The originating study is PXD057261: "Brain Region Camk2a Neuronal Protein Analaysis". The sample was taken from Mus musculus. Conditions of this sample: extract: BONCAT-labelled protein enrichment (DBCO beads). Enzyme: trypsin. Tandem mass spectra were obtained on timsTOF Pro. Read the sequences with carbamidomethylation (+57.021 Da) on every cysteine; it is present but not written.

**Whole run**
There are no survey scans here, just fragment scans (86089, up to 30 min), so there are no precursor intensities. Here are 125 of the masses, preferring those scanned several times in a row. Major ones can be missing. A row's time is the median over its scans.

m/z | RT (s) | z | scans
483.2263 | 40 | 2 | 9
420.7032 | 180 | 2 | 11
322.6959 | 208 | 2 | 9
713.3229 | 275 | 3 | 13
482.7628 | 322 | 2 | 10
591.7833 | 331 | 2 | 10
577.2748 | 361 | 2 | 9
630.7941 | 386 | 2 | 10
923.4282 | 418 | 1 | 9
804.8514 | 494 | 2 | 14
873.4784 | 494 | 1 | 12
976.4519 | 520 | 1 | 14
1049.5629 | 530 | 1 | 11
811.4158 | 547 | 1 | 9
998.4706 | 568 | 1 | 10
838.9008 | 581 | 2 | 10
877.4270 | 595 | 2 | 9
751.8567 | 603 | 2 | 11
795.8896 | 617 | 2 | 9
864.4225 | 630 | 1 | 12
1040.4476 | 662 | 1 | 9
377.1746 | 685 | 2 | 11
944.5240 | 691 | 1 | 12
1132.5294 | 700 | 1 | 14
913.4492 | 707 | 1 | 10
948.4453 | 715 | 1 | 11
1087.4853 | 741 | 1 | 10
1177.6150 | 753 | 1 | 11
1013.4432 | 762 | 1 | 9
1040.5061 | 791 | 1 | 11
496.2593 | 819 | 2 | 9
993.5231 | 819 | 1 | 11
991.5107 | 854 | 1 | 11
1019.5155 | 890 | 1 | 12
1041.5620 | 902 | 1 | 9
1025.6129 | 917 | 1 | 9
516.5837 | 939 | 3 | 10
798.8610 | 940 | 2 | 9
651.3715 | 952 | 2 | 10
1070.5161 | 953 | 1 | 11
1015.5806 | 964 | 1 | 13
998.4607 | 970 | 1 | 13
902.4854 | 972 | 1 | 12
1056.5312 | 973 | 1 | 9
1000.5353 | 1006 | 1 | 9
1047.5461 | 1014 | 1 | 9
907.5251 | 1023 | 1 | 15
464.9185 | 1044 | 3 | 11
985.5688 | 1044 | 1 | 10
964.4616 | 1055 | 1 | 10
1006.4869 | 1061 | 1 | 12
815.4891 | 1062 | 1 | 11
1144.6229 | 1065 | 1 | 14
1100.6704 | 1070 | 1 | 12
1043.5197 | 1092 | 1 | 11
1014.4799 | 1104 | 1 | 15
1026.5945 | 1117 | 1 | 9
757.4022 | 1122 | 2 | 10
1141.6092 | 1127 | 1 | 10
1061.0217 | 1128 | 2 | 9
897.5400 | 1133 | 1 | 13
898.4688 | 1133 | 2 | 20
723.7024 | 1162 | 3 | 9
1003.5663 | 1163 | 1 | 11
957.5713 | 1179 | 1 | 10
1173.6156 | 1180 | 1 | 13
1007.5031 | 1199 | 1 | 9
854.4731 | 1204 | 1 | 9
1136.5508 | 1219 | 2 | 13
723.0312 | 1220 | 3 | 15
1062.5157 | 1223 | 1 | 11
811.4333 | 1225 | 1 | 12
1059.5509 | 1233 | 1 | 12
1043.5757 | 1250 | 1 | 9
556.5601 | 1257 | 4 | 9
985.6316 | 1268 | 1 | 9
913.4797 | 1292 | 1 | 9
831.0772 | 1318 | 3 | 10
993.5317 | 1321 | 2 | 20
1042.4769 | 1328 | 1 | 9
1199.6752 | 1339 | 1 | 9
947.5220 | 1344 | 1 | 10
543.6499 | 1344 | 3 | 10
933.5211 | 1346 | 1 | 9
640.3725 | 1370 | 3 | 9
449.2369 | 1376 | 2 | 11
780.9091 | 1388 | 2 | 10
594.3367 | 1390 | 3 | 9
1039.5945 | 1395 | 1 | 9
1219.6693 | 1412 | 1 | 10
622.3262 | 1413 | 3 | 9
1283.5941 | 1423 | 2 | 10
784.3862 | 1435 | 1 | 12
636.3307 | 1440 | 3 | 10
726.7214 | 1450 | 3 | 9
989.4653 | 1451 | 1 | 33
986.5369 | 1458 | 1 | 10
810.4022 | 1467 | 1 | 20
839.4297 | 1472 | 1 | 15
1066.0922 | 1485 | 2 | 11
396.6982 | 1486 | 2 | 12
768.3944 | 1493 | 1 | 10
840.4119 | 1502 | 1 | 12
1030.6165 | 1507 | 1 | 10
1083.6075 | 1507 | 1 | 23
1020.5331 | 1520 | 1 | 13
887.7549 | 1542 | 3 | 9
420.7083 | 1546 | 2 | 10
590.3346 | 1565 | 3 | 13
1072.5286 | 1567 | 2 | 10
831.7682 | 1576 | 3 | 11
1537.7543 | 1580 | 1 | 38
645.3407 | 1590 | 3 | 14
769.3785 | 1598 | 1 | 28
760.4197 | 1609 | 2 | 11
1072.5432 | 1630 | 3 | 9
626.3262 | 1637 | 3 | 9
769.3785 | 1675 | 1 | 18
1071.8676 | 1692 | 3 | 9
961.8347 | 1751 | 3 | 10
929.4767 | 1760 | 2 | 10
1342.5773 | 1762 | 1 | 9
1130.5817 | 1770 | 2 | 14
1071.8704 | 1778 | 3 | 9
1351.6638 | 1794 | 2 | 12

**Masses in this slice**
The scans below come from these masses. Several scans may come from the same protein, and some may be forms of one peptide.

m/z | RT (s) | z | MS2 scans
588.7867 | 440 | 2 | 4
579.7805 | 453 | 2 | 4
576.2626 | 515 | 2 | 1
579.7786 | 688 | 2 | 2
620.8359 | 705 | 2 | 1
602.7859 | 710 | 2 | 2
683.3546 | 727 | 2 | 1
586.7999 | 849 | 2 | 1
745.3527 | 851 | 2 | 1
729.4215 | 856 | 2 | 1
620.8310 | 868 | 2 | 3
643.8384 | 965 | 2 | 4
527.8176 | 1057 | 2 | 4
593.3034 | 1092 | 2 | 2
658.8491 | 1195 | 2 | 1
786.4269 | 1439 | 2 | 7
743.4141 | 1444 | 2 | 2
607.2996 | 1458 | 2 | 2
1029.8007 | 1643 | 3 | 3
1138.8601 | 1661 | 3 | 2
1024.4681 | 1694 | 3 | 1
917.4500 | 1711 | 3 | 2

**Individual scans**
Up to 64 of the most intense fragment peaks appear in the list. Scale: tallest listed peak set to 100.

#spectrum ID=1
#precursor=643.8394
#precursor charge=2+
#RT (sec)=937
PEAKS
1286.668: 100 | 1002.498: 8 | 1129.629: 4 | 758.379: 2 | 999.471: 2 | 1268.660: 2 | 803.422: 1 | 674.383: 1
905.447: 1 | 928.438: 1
Top hit: [+27.9949]-EGRLEESVALR
Confidence: 35%
Assignments:
674.383 y6
803.422 y7
928.438 b8
999.471 b9
1129.629 y10
1286.668 parent

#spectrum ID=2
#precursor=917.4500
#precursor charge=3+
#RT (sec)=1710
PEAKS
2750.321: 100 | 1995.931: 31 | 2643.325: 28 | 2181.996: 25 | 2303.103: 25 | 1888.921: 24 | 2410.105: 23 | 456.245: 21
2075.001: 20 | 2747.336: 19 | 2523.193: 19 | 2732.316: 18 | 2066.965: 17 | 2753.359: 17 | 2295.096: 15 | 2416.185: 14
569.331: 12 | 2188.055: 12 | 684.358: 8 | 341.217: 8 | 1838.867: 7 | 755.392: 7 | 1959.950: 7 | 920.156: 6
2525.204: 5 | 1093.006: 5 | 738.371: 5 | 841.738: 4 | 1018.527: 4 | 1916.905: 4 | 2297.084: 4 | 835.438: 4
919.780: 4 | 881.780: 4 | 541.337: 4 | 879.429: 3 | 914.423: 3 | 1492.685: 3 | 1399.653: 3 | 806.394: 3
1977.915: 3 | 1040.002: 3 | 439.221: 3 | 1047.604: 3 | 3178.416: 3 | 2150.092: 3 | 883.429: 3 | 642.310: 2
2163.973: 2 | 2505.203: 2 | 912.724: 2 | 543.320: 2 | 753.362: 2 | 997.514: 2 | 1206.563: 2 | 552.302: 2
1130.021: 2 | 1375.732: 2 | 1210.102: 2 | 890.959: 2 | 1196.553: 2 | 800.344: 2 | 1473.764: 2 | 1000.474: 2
Top hit: NLLDIDAPVTVCGDIH[+15.9949]GQFFDLM[+15.9949]K
Confidence: 30%
Assignments:
341.217 b3
439.221 b4-NH3
456.245 b4
541.337 a5
552.302 b5-NH3
569.331 b5
684.358 b6
738.371 b7-NH3
755.392 b7
800.344 y13++
841.738 y22+++
879.429 y23+++
1196.553 y21-H2O++
1916.905 b18-H2O
1977.915 y17-H2O
1995.931 y17
2066.965 y18
2163.973 y19-H2O
2181.996 y19
2295.096 y20
2410.105 y21
2505.203 y22-H2O
2523.193 y22
2750.321 parent

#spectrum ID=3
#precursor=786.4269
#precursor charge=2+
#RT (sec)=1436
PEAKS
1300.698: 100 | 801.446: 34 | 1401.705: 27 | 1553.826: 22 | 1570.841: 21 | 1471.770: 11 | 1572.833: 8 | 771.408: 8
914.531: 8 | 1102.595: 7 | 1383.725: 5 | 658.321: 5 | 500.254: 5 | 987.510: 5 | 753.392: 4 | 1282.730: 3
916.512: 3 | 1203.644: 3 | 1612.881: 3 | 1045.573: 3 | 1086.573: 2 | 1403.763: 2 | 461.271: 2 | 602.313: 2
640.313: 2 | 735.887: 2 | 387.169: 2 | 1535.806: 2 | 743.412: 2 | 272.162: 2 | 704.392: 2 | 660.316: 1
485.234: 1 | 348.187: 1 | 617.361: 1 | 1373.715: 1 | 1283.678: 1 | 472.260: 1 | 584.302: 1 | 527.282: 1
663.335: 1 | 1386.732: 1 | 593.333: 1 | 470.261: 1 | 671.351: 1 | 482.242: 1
Top hit: GLTPTGMLPSGVLSGGK
Confidence: 99%
Assignments:
272.162 b3
348.187 y4
387.169 int PTGM
461.271 y5
470.261 b5
500.254 int PTGML
527.282 b6
617.361 y7
640.313 b7-H2O
658.321 b7
704.392 y8
743.412 a8
753.392 b8-H2O
771.408 b8
801.446 y9
914.531 y10
1045.573 y11
1102.595 y12
1203.644 y13
1283.678 y14-NH3
1300.698 y14
1383.725 y15-H2O

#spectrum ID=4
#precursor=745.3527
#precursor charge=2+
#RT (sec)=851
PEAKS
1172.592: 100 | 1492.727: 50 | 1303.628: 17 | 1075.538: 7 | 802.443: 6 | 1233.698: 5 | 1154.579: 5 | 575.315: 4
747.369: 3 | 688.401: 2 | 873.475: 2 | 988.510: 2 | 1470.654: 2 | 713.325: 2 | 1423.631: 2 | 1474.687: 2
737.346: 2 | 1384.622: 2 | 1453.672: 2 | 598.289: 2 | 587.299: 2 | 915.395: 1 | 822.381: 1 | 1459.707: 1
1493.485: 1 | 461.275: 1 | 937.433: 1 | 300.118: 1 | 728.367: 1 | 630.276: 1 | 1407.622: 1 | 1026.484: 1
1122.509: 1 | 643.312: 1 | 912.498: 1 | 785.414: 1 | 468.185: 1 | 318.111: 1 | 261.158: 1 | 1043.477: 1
Top hit: DAMPSDANLNSINK
Confidence: 99%
Assignments:
261.158 y2
300.118 int PSD
318.111 b3
461.275 y4
575.315 y5
643.312 y12-H2O++
688.401 y6
785.414 y7-NH3
802.443 y7
873.475 y8
915.395 b9
988.510 y9
1075.538 y10
1154.579 y11-H2O
1172.592 y11
1303.628 y12

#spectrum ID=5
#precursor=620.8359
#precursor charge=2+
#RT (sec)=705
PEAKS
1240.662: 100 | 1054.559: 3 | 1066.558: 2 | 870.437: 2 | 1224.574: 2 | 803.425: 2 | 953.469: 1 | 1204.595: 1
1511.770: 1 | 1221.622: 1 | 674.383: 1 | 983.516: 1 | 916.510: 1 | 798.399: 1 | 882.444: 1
Top hit: [-18.0106]-EGRLEESVALR
Confidence: 30%
Assignments:
674.383 y6
803.425 y7
916.510 y8
953.469 b9
1066.558 b10
1240.662 parent

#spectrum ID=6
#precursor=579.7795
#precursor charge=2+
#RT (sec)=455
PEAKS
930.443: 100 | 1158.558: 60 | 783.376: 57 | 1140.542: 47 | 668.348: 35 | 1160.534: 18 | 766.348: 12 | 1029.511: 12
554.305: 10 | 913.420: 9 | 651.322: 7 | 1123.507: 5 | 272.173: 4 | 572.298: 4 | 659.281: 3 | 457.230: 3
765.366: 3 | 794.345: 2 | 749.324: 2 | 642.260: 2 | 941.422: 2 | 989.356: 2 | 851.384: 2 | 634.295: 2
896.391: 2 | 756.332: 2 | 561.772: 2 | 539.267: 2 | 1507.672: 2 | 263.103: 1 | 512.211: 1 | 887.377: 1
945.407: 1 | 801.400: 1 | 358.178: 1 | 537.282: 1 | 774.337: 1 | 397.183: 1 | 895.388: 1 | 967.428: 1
Top hit: EVFDND[-18.0106]GKPR
Confidence: 80%
Assignments:
263.103 int FD
272.173 y2
358.178 b3-H2O
397.183 int ND[-18.0106]GK
537.282 y5-NH3
554.305 y5
651.322 y6-NH3
668.348 y6
765.366 y7-H2O
766.348 y7-NH3
783.376 y7
913.420 y8-NH3
930.443 y8
1029.511 y9
1158.558 parent

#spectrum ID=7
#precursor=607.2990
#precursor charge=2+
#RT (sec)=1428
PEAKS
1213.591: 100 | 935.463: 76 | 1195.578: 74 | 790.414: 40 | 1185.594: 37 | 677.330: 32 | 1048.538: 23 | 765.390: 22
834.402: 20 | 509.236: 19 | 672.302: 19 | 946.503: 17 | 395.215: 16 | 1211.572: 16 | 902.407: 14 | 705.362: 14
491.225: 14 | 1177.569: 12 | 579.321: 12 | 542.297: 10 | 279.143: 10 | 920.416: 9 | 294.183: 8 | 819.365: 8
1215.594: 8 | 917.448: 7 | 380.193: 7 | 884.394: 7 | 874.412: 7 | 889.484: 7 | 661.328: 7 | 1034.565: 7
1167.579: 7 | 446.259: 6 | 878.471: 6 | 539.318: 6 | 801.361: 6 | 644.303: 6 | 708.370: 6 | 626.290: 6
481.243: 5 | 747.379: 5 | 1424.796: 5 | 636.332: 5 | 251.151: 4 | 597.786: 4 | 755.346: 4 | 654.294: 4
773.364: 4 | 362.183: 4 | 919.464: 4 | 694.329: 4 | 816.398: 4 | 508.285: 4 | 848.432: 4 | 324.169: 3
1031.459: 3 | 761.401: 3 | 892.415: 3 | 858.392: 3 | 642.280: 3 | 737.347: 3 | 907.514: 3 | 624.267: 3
Top hit: [+27.9949]-HLTEYFTFK
Confidence: 85%
Assignments:
251.151 a2
279.143 b2
294.183 y2
362.183 b3-H2O
380.193 b3
481.243 a4
491.225 b4-H2O
509.236 b4
542.297 y4
644.303 a5
654.294 b5-H2O
672.302 b5
705.362 y5
801.361 b6-H2O
816.398 y6-H2O
819.365 b6
834.402 y6
892.415 a7
902.407 b7-H2O
917.448 y7-H2O
920.416 b7
935.463 y7
1048.538 y8
1213.591 parent

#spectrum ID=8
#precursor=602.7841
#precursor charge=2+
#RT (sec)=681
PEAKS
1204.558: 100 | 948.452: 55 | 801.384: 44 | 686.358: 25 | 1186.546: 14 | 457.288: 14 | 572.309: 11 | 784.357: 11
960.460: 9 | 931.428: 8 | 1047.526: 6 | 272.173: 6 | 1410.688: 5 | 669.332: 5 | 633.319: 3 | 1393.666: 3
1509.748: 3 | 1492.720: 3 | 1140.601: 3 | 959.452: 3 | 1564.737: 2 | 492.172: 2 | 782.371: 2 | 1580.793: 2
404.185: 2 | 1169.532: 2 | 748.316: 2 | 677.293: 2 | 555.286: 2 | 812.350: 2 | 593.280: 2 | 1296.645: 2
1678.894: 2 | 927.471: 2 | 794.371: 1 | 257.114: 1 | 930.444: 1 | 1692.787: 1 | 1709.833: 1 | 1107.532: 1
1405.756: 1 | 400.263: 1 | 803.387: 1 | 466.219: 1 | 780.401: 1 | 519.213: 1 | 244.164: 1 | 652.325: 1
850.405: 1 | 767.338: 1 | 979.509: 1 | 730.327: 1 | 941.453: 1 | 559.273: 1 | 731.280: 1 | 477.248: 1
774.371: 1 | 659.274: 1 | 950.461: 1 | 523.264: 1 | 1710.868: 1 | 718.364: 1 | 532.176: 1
Top hit: [+27.9949]-EVFDNDGKPR
Confidence: 90%
Assignments:
257.114 b2
272.173 y2
400.263 y3
404.185 b3
457.288 y4
466.219 y8-NH3++
492.172 int FDND
519.213 b4
555.286 y5-NH3
572.309 y5
669.332 y6-NH3
686.358 y6
784.357 y7-NH3
801.384 y7
930.444 y8-H2O
931.428 y8-NH3
948.452 y8
1047.526 y9
1204.558 parent

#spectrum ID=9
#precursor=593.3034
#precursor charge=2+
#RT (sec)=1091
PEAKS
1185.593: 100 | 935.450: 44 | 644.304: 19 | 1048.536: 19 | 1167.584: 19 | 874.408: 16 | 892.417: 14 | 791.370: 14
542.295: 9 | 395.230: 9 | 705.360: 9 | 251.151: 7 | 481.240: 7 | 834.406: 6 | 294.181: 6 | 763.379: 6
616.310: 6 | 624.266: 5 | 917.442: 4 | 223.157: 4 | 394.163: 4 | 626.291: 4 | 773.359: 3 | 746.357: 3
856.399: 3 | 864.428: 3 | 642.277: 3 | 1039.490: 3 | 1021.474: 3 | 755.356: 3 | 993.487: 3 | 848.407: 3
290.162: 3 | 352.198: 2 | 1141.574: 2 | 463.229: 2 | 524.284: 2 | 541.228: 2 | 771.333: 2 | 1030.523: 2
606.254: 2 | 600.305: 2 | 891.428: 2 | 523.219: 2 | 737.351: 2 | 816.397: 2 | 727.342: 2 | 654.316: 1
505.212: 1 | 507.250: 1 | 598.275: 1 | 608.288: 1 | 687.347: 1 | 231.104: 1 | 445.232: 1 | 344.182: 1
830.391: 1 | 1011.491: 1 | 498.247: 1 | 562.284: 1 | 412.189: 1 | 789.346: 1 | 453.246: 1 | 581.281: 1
Compared with scan 7, the neutral mass is about 27.99 Da lighter. Recurring here: scan 7's y2, y4, y5, y6, y7 and y8. Shifted by that mass: scan 7's b2 to 251.151, b3 to 352.198, b4 to 481.240, b5 to 644.304, b6 to 791.370.
Top hit: HLTEYFTFK
Confidence: 99%
Assignments:
223.157 a2
251.151 b2
294.181 y2
344.182 y5-H2O++
352.198 b3
394.163 int TEY
395.230 y3
412.189 int YFT
453.246 a4
463.229 b4-H2O
481.240 b4
524.284 y4-H2O
541.228 int TEYF
542.295 y4
616.310 a5
626.291 b5-H2O
644.304 b5
687.347 y5-H2O
705.360 y5
763.379 a6
773.359 b6-H2O
791.370 b6
816.397 y6-H2O
834.406 y6
864.428 a7
874.408 b7-H2O
892.417 b7
917.442 y7-H2O
935.450 y7
1011.491 a8
1021.474 b8-H2O
1030.523 y8-H2O
1039.490 b8
1048.536 y8
1185.593 parent

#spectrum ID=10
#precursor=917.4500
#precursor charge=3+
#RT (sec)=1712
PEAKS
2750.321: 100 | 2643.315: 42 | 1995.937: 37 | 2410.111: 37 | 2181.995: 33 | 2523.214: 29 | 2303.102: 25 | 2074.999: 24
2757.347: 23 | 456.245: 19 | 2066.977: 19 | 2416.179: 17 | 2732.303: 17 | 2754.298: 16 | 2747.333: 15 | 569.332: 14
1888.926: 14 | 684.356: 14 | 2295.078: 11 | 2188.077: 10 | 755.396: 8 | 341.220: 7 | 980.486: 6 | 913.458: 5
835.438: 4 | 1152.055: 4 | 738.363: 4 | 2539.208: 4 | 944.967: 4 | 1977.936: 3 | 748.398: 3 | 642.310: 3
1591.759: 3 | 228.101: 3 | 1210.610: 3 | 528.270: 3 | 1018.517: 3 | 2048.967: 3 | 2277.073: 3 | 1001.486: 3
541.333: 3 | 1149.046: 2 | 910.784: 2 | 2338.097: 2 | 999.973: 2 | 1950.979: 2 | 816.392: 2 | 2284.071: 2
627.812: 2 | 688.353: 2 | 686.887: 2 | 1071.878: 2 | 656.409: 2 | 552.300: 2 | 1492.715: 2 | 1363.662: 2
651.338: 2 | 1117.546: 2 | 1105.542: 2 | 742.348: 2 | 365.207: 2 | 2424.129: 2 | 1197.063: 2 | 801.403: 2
Top hit: NLLDIDAPVTVCGDIH[+15.9949]GQFFDLM[+15.9949]K
Confidence: 25%
Next best: NLLDIDAP[+15.9949]VTVCGDIHGQFFDLM[+15.9949]K 15%
Assignments (top candidate):
341.220 b3
456.245 b4
541.333 a5
552.300 b5-NH3
569.332 b5
684.356 b6
738.363 b7-NH3
755.396 b7
816.392 y6
1001.486 y8
1197.063 y21-NH3++
1977.936 y17-H2O
1995.937 y17
2048.967 y18-H2O
2066.977 y18
2181.995 y19
2277.073 y20-H2O
2295.078 y20
2410.111 y21
2523.214 y22
2750.321 parent

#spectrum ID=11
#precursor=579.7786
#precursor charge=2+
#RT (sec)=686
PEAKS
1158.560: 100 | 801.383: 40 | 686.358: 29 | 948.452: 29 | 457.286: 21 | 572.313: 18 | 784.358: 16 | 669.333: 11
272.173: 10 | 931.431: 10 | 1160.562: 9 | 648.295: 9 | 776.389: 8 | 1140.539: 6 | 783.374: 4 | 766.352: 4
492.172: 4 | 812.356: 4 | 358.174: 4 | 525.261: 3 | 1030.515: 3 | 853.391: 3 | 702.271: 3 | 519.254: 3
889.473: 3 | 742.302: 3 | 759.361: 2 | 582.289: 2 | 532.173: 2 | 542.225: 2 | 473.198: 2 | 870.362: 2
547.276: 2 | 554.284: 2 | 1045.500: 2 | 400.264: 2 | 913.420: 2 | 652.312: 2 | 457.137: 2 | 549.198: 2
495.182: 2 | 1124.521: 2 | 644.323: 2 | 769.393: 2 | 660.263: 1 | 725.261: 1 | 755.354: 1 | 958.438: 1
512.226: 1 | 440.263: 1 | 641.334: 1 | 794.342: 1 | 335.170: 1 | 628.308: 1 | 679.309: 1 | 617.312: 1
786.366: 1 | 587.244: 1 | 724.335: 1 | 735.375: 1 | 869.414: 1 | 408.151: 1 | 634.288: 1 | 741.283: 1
Relative to scan 8, this peptide measures about 46.01 Da lighter. The peaks in common include that scan's y2, y3, y4, y5, y6, y7 and y8. Shifted by that mass: that scan's b3 to 358.174, b4 to 473.198.
Top hit: [-18.0106]-EVFDNDGKPR
Confidence: 75%
Assignments:
272.173 y2
335.170 y6-NH3++
358.174 b3
400.264 y3
440.263 y4-NH3
457.286 y4
473.198 b4
492.172 int FDND
572.313 y5
587.244 b5
669.333 y6-NH3
686.358 y6
702.271 b6
741.283 b7-H2O
783.374 y7-H2O
784.358 y7-NH3
801.383 y7
870.362 b8-NH3
931.431 y8-NH3
948.452 y8

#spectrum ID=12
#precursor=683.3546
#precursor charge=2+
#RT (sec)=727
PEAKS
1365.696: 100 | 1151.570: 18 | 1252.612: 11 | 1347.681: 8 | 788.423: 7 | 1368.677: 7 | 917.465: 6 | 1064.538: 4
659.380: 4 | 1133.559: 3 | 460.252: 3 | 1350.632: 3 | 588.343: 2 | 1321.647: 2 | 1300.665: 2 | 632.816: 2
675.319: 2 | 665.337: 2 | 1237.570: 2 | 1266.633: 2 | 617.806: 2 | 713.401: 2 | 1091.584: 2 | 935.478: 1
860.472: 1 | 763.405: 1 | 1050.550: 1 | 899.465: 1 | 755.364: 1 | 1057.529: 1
Top hit: ITSFEEAKGLDR
Confidence: 99%
Assignments:
460.252 y4
588.343 y5
617.806 y11-H2O++
659.380 y6
788.423 y7
917.465 y8
1064.538 y9
1133.559 y10-H2O
1151.570 y10
1252.612 y11
1365.696 parent

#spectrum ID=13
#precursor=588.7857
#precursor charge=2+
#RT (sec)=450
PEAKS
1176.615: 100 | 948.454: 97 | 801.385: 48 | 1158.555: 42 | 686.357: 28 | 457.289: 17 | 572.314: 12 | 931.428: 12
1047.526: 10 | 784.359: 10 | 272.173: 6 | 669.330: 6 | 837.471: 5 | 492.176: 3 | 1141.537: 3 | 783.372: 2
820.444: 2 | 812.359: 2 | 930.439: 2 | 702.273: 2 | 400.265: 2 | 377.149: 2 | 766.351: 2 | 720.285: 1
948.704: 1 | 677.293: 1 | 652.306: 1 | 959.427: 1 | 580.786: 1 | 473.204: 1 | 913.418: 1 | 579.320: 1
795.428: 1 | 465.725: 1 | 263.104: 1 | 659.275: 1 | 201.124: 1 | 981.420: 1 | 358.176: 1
Against scan 8, this peptide measures about 28.00 Da lighter. Recurring here: that scan's y2, y3, y4, y5, y6, y7, y8 and y9.
Top hit: EVFDNDGKPR
Confidence: 99%
Assignments:
201.124 a2
263.104 int FD
272.173 y2
358.176 b3-H2O
377.149 int FDN
400.265 y3
457.289 y4
465.725 y8-H2O++
473.204 b4-H2O
492.176 int FDND
572.314 y5
669.330 y6-NH3
686.357 y6
702.273 b6-H2O
720.285 b6
783.372 y7-H2O
784.359 y7-NH3
801.385 y7
930.439 y8-H2O
931.428 y8-NH3
948.454 y8
1047.526 y9

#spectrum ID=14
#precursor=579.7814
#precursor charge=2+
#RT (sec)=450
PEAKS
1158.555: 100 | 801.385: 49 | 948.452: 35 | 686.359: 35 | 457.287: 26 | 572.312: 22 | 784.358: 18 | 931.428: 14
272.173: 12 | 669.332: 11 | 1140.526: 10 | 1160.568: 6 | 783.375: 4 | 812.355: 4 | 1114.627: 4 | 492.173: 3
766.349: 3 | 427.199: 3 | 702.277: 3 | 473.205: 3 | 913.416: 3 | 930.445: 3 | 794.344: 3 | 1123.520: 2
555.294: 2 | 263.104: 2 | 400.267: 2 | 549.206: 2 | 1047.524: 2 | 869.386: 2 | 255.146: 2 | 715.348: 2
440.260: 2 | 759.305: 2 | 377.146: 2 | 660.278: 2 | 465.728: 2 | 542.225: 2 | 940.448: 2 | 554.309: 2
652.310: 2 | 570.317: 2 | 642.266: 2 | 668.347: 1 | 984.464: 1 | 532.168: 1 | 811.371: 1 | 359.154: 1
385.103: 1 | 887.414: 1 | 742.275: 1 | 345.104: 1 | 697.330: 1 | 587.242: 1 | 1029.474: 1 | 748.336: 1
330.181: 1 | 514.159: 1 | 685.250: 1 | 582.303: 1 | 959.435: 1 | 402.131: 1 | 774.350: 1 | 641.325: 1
Relative to scan 13, this peptide measures about 18.01 Da lighter. The peaks in common include that scan's y2, y3, y4, y5, y6, y7, y8 and y9. Moved by the same mass: that scan's b6 to 702.277.
Top hit: [-18.0106]-EVFDNDGKPR
Confidence: 90%
Assignments:
255.146 y2-NH3
263.104 int FD
272.173 y2
330.181 a3
345.104 int DND
377.146 int FDN
400.267 y3
440.260 y4-NH3
457.287 y4
465.728 y8-H2O++
473.205 b4
492.173 int FDND
554.309 y5-H2O
555.294 y5-NH3
572.312 y5
587.242 b5
668.347 y6-H2O
669.332 y6-NH3
685.250 b6-NH3
686.359 y6
702.277 b6
742.275 b7-NH3
759.305 b7
783.375 y7-H2O
784.358 y7-NH3
801.385 y7
869.386 b8-H2O
930.445 y8-H2O
931.428 y8-NH3
948.452 y8
1047.524 y9
1158.555 parent

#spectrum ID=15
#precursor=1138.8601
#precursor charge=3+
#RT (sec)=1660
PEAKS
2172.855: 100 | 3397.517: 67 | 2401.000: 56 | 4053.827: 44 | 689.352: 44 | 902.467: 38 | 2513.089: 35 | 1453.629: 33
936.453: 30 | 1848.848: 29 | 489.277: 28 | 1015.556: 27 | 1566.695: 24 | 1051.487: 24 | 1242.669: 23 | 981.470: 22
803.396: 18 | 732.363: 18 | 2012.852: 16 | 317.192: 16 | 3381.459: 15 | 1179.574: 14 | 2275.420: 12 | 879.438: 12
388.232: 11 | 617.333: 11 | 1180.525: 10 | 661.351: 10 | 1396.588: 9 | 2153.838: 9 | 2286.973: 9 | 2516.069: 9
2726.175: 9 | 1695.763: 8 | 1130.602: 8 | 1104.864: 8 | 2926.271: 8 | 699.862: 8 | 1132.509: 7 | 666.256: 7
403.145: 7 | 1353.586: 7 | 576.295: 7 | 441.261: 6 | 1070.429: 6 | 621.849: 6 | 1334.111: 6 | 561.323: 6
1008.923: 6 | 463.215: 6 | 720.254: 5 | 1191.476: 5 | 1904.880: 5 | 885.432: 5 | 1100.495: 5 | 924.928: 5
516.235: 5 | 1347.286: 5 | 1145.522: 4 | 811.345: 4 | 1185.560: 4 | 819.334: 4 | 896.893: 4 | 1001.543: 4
Top hit: VTEM[+15.9949]LVNVLNICSDDELGSEEDGFDGATAAAR
Confidence: 90%
Assignments:
317.192 y3
388.232 y4
403.145 int GSEE
489.277 y5
617.333 y7
689.352 b6
732.363 y8
803.396 b7
879.438 y9
885.432 b8-NH3
896.893 y18-H2O++
902.467 b8
936.453 y10
1015.556 b9
1051.487 y11
1180.525 y12
1191.476 y23-H2O++
1242.669 b11
1396.588 y14
1453.629 y15
1566.695 y16
1695.763 y17
1848.848 b16
2012.852 y20
2172.855 y21
2513.089 y24
2726.175 y26
2926.271 b27

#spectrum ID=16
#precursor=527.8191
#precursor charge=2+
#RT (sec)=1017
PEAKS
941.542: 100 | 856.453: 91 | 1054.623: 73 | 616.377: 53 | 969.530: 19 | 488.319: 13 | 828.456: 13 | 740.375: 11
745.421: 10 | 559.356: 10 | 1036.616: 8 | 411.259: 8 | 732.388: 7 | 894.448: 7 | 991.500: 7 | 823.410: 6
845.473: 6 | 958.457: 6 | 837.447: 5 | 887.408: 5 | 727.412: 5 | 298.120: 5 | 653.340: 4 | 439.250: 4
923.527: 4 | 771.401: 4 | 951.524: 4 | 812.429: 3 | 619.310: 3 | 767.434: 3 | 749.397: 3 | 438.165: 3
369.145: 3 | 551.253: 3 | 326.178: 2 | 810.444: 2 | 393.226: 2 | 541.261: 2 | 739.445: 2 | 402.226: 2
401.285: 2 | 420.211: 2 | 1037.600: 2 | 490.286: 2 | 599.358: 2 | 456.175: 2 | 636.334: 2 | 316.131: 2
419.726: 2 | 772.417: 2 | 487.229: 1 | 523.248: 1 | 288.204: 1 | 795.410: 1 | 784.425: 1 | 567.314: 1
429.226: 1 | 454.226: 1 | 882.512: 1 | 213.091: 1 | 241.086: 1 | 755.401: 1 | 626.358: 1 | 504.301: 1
Top hit: IIT[-18.0106]EGASILR
Confidence: 90%
Assignments:
288.204 y2
401.285 y3
411.259 a4
439.250 b4
488.319 y4
559.356 y5
567.314 b6
616.377 y6
636.334 b7-H2O
727.412 y7-H2O
745.421 y7
767.434 b8
810.444 y8-H2O
828.456 y8
923.527 y9-H2O
941.542 y9
1054.623 parent

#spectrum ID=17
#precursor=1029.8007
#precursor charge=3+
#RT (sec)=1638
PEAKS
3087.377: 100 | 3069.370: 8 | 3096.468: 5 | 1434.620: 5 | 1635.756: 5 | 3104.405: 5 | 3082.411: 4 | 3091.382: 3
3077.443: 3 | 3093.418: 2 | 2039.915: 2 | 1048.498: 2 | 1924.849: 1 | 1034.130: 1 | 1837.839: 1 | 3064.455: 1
Top hit: FKEPPAYGPM[+15.9949]CDILW[+15.9949]SDPLEDFGNEK
Confidence: 30%
Assignments:
1048.498 y9
1434.620 y12-H2O
1635.756 b14
1837.839 b15
1924.849 b16
2039.915 b17
3087.377 parent

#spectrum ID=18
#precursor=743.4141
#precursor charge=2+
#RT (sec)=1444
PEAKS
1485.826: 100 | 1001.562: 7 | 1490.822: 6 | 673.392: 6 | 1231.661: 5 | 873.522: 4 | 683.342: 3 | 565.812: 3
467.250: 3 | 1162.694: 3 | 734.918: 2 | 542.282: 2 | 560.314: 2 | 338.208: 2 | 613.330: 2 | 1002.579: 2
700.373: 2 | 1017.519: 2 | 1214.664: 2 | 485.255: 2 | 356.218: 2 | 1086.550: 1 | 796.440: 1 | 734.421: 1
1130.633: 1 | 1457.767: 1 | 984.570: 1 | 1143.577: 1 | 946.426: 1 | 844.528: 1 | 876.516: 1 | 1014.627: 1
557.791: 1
Top hit: [+27.9949]-IITEGASILRQEK
Confidence: 90%
Assignments:
338.208 b3-H2O
356.218 b3
467.250 b4-H2O
485.255 b4
542.282 b5
560.314 y4
565.812 y10++
613.330 b6
673.392 y5
734.421 parent-H2O++
734.918 parent-NH3++
873.522 y7
1001.562 y9
1130.633 y10
1231.661 y11
1485.826 parent

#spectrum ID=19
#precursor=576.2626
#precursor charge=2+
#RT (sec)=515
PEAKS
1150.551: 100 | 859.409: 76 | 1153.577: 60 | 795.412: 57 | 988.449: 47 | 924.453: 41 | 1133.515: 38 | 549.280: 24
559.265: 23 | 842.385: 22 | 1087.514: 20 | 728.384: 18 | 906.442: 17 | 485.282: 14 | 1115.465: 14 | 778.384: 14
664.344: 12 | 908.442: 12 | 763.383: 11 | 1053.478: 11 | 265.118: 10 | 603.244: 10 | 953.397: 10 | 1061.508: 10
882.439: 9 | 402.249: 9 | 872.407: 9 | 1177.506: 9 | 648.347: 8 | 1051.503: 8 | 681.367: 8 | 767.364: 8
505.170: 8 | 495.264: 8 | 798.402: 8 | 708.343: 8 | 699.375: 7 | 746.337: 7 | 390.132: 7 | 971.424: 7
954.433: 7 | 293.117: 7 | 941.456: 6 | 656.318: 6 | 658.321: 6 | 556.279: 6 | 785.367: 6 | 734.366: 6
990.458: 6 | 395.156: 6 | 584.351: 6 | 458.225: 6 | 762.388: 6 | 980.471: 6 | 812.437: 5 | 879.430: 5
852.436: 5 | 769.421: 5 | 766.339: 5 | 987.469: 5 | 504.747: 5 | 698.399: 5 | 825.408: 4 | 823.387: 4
Top hit: YEN[-17.0265]NVM[+15.9949]NIR
Confidence: 70%
Assignments:
265.118 a2
293.117 b2
390.132 b3
402.249 y3
485.282 y4-CH4SO
549.280 y4
584.351 y5-CH4SO
603.244 b5
648.347 y5
698.399 y6-CH4SO
762.388 y6
795.412 y7-CH4SO
842.385 y7-NH3
859.409 y7
924.453 y8-CH4SO
971.424 y8-NH3
988.449 y8

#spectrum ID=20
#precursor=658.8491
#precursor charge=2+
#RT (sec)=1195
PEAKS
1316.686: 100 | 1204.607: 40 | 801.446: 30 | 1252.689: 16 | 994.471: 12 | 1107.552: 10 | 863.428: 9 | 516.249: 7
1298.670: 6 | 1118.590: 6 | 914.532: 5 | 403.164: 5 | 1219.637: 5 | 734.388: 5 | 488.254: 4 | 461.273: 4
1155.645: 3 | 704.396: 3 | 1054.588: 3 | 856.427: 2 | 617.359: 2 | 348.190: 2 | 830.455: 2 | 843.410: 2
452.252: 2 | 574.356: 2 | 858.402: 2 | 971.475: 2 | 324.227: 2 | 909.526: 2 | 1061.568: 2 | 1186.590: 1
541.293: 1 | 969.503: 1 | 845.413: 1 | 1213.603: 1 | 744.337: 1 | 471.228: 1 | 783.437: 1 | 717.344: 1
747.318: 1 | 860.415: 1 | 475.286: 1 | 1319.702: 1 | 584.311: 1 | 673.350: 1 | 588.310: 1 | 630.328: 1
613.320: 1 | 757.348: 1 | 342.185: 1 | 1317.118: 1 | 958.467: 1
Compared with scan 3, the neutral mass is about 255.16 Da lighter. Shared peaks include that scan's y4, y5, y7, y8, y9 and y10. Moved by the same mass: that scan's b7 to 403.164 (b4 here), b8 to 516.249 (b5 here).
Top hit: PTGM[+15.9949]LPSGVLSGGK
Confidence: 99%
Assignments:
348.190 y4
403.164 b4
452.252 b5-CH4SO
461.273 y5
488.254 a5
516.249 b5
617.359 y7
704.396 y8
757.348 b8
783.437 y9-H2O
801.446 y9
856.427 b9
914.532 y10
969.503 b10
1054.588 y12-CH4SO
1061.568 y11
1118.590 y12
1155.645 y13-CH4SO
1219.637 y13
1316.686 parent

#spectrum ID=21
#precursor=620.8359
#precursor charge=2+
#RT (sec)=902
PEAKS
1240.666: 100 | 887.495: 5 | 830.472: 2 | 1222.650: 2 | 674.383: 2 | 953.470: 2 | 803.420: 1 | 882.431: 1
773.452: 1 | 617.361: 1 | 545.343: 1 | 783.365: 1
Top hit: [-18.0106]-EGRLEESVALR
Confidence: 30%
Assignments:
545.343 y5
674.383 y6
783.365 b7
803.420 y7
882.431 b8
953.470 b9
1240.666 parent

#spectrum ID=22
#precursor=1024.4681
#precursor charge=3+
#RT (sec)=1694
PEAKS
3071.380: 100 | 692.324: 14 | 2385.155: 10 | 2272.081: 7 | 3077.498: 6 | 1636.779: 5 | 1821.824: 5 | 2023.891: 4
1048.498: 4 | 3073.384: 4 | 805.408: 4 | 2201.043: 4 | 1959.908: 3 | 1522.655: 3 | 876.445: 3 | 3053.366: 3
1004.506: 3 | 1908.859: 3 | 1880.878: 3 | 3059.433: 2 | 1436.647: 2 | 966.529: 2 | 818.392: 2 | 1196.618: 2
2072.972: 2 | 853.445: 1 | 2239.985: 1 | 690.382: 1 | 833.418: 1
Top hit: FKEPPAYGPM[+15.9949]CDILWSDPLEDFGNEK
Confidence: 60%
Assignments:
818.392 b14++
833.418 b7
1048.498 y9
1436.647 y12
1522.655 b13
1821.824 b15
1880.878 a16
1908.859 b16
2023.891 b17
3071.380 parent

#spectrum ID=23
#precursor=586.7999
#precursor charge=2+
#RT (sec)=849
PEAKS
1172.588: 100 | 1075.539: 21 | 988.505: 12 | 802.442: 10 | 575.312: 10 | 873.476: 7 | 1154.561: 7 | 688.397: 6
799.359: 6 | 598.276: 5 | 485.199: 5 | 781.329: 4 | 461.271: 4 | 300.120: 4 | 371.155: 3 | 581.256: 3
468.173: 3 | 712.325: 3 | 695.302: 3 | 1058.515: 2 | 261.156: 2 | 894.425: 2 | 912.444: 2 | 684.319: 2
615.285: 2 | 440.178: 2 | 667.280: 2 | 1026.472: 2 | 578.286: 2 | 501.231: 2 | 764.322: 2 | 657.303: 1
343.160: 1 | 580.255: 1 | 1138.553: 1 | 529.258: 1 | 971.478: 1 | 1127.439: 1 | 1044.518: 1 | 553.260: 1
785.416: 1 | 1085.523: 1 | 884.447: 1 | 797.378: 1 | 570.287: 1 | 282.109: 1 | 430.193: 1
Compared with scan 4, the neutral mass is about 317.11 Da lighter. Recurring here: that scan's y2, y4, y5, y6, y7, y8, y9 and y10. Shifted by that mass: scan 4's b9 to 598.276 (b6 here).
Top hit: PSDANLNSINK
Confidence: 99%
Assignments:
261.156 y2
282.109 b3-H2O
300.120 b3
343.160 a4
371.155 b4
461.271 y4
468.173 b5-NH3
485.199 b5
570.287 a6
575.312 y5
578.286 parent-NH3++
581.256 b6-NH3
598.276 b6
688.397 y6
695.302 b7-NH3
712.325 b7
785.416 y7-NH3
799.359 b8
802.442 y7
873.476 y8
884.447 a9
894.425 b9-H2O
912.444 b9
971.478 y9-NH3
988.505 y9
1026.472 b10
1058.515 y10-NH3
1075.539 y10
1172.588 parent

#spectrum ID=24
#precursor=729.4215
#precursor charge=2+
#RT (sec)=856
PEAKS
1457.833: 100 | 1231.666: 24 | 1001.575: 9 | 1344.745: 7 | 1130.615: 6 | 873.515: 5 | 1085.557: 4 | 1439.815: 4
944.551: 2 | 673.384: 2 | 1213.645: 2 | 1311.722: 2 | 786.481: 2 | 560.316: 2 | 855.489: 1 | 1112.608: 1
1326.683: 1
Against scan 18, this peptide measures about 27.99 Da lighter. Shared peaks include that scan's y4, y7, y9, y10 and y11.
Top hit: IITEGASILRQEK
Confidence: 99%
Assignments:
560.316 y4
786.481 y6
873.515 y7
944.551 y8
1001.575 y9
1112.608 y10-H2O
1130.615 y10
1213.645 y11-H2O
1231.666 y11
1311.722 b12
1344.745 y12
1457.833 parent

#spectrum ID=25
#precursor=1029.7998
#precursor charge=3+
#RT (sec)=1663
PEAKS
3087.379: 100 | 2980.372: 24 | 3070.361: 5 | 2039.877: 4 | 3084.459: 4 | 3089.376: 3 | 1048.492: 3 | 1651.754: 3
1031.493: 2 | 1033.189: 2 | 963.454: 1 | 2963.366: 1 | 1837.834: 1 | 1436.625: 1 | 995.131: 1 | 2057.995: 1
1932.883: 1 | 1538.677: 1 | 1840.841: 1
Top hit: FKEP[+15.9949]PAYGPM[+15.9949]CDILWSDPLEDFGNEK
Confidence: 10%
Next best: FKEPP[+15.9949]AYGPM[+15.9949]CDILWSDPLEDFGNEK 10%; FKEPPAYGP[+15.9949]M[+15.9949]CDILWSDPLEDFGNEK 10%
Assignments (top candidate):
1048.492 y9
1436.625 y12
1538.677 b13
1651.754 b14
1837.834 b15
2039.877 b17
3087.379 parent

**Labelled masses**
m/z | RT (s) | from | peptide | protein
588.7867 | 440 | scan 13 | EVFDNDGKPR | Ppp3ca
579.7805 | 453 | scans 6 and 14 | [-18.0106]-EVFDNDGKPR | Ppp3ca
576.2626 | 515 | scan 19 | YEN[-17.0265]NVM[+15.9949]NIR (uncertain) | Ppp3ca (or a close relative), if the peptide is right
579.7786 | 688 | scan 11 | [-18.0106]-EVFDNDGKPR (uncertain) | Ppp3ca, if the peptide is right
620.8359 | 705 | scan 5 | [-18.0106]-EGRLEESVALR (only a guess) | Ppp3ca, if the peptide is right
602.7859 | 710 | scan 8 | [+27.9949]-EVFDNDGKPR | Ppp3ca
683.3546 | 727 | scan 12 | ITSFEEAKGLDR | Ppp3ca
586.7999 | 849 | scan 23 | PSDANLNSINK | Ppp3ca
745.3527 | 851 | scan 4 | DAMPSDANLNSINK | Ppp3ca
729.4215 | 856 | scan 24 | IITEGASILRQEK | Ppp3ca
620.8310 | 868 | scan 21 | [-18.0106]-EGRLEESVALR (only a guess) | Ppp3ca, if the peptide is right
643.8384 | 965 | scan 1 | [+27.9949]-EGRLEESVALR (only a guess) | Ppp3ca, if the peptide is right
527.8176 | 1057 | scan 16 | IIT[-18.0106]EGASILR | Ppp3ca
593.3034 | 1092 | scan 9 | HLTEYFTFK | Ppp3ca (or a close relative)
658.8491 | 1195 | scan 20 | PTGM[+15.9949]LPSGVLSGGK | Ppp3ca
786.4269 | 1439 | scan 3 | GLTPTGMLPSGVLSGGK | Ppp3ca
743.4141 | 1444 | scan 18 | [+27.9949]-IITEGASILRQEK | Ppp3ca
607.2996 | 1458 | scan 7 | [+27.9949]-HLTEYFTFK | Ppp3ca (or a close relative)
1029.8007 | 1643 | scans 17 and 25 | FKEPPAYGPM[+15.9949]CDILW[+15.9949]SDPLEDFGNEK (only a guess) | Ppp3ca, if the peptide is right
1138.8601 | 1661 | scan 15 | VTEM[+15.9949]LVNVLNICSDDELGSEEDGFDGATAAAR | Ppp3ca
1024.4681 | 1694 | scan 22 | FKEPPAYGPM[+15.9949]CDILWSDPLEDFGNEK (uncertain) | Ppp3ca, if the peptide is right
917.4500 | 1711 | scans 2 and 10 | NLLDIDAPVTVCGDIH[+15.9949]GQFFDLM[+15.9949]K (only a guess) | Ppp3ca, if the peptide is right

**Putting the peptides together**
- Scans 3, 4, 7, 8, 9, 12, 13, 14, 15, 16, 18, 20, 23 and 24: 10 peptides of Protein phosphatase 3 catalytic subunit alpha (Ppp3ca, P63328). These scans cover residues 33-42, 64-76, 155-163, 361-392, 425-441, 467-478 and 488-501 of its 521 residues. 1 of the peptides could also come from a close relative. Scans 1, 2, 5, 6, 10, 11, 17, 19, 21, 22 and 25 may belong here too.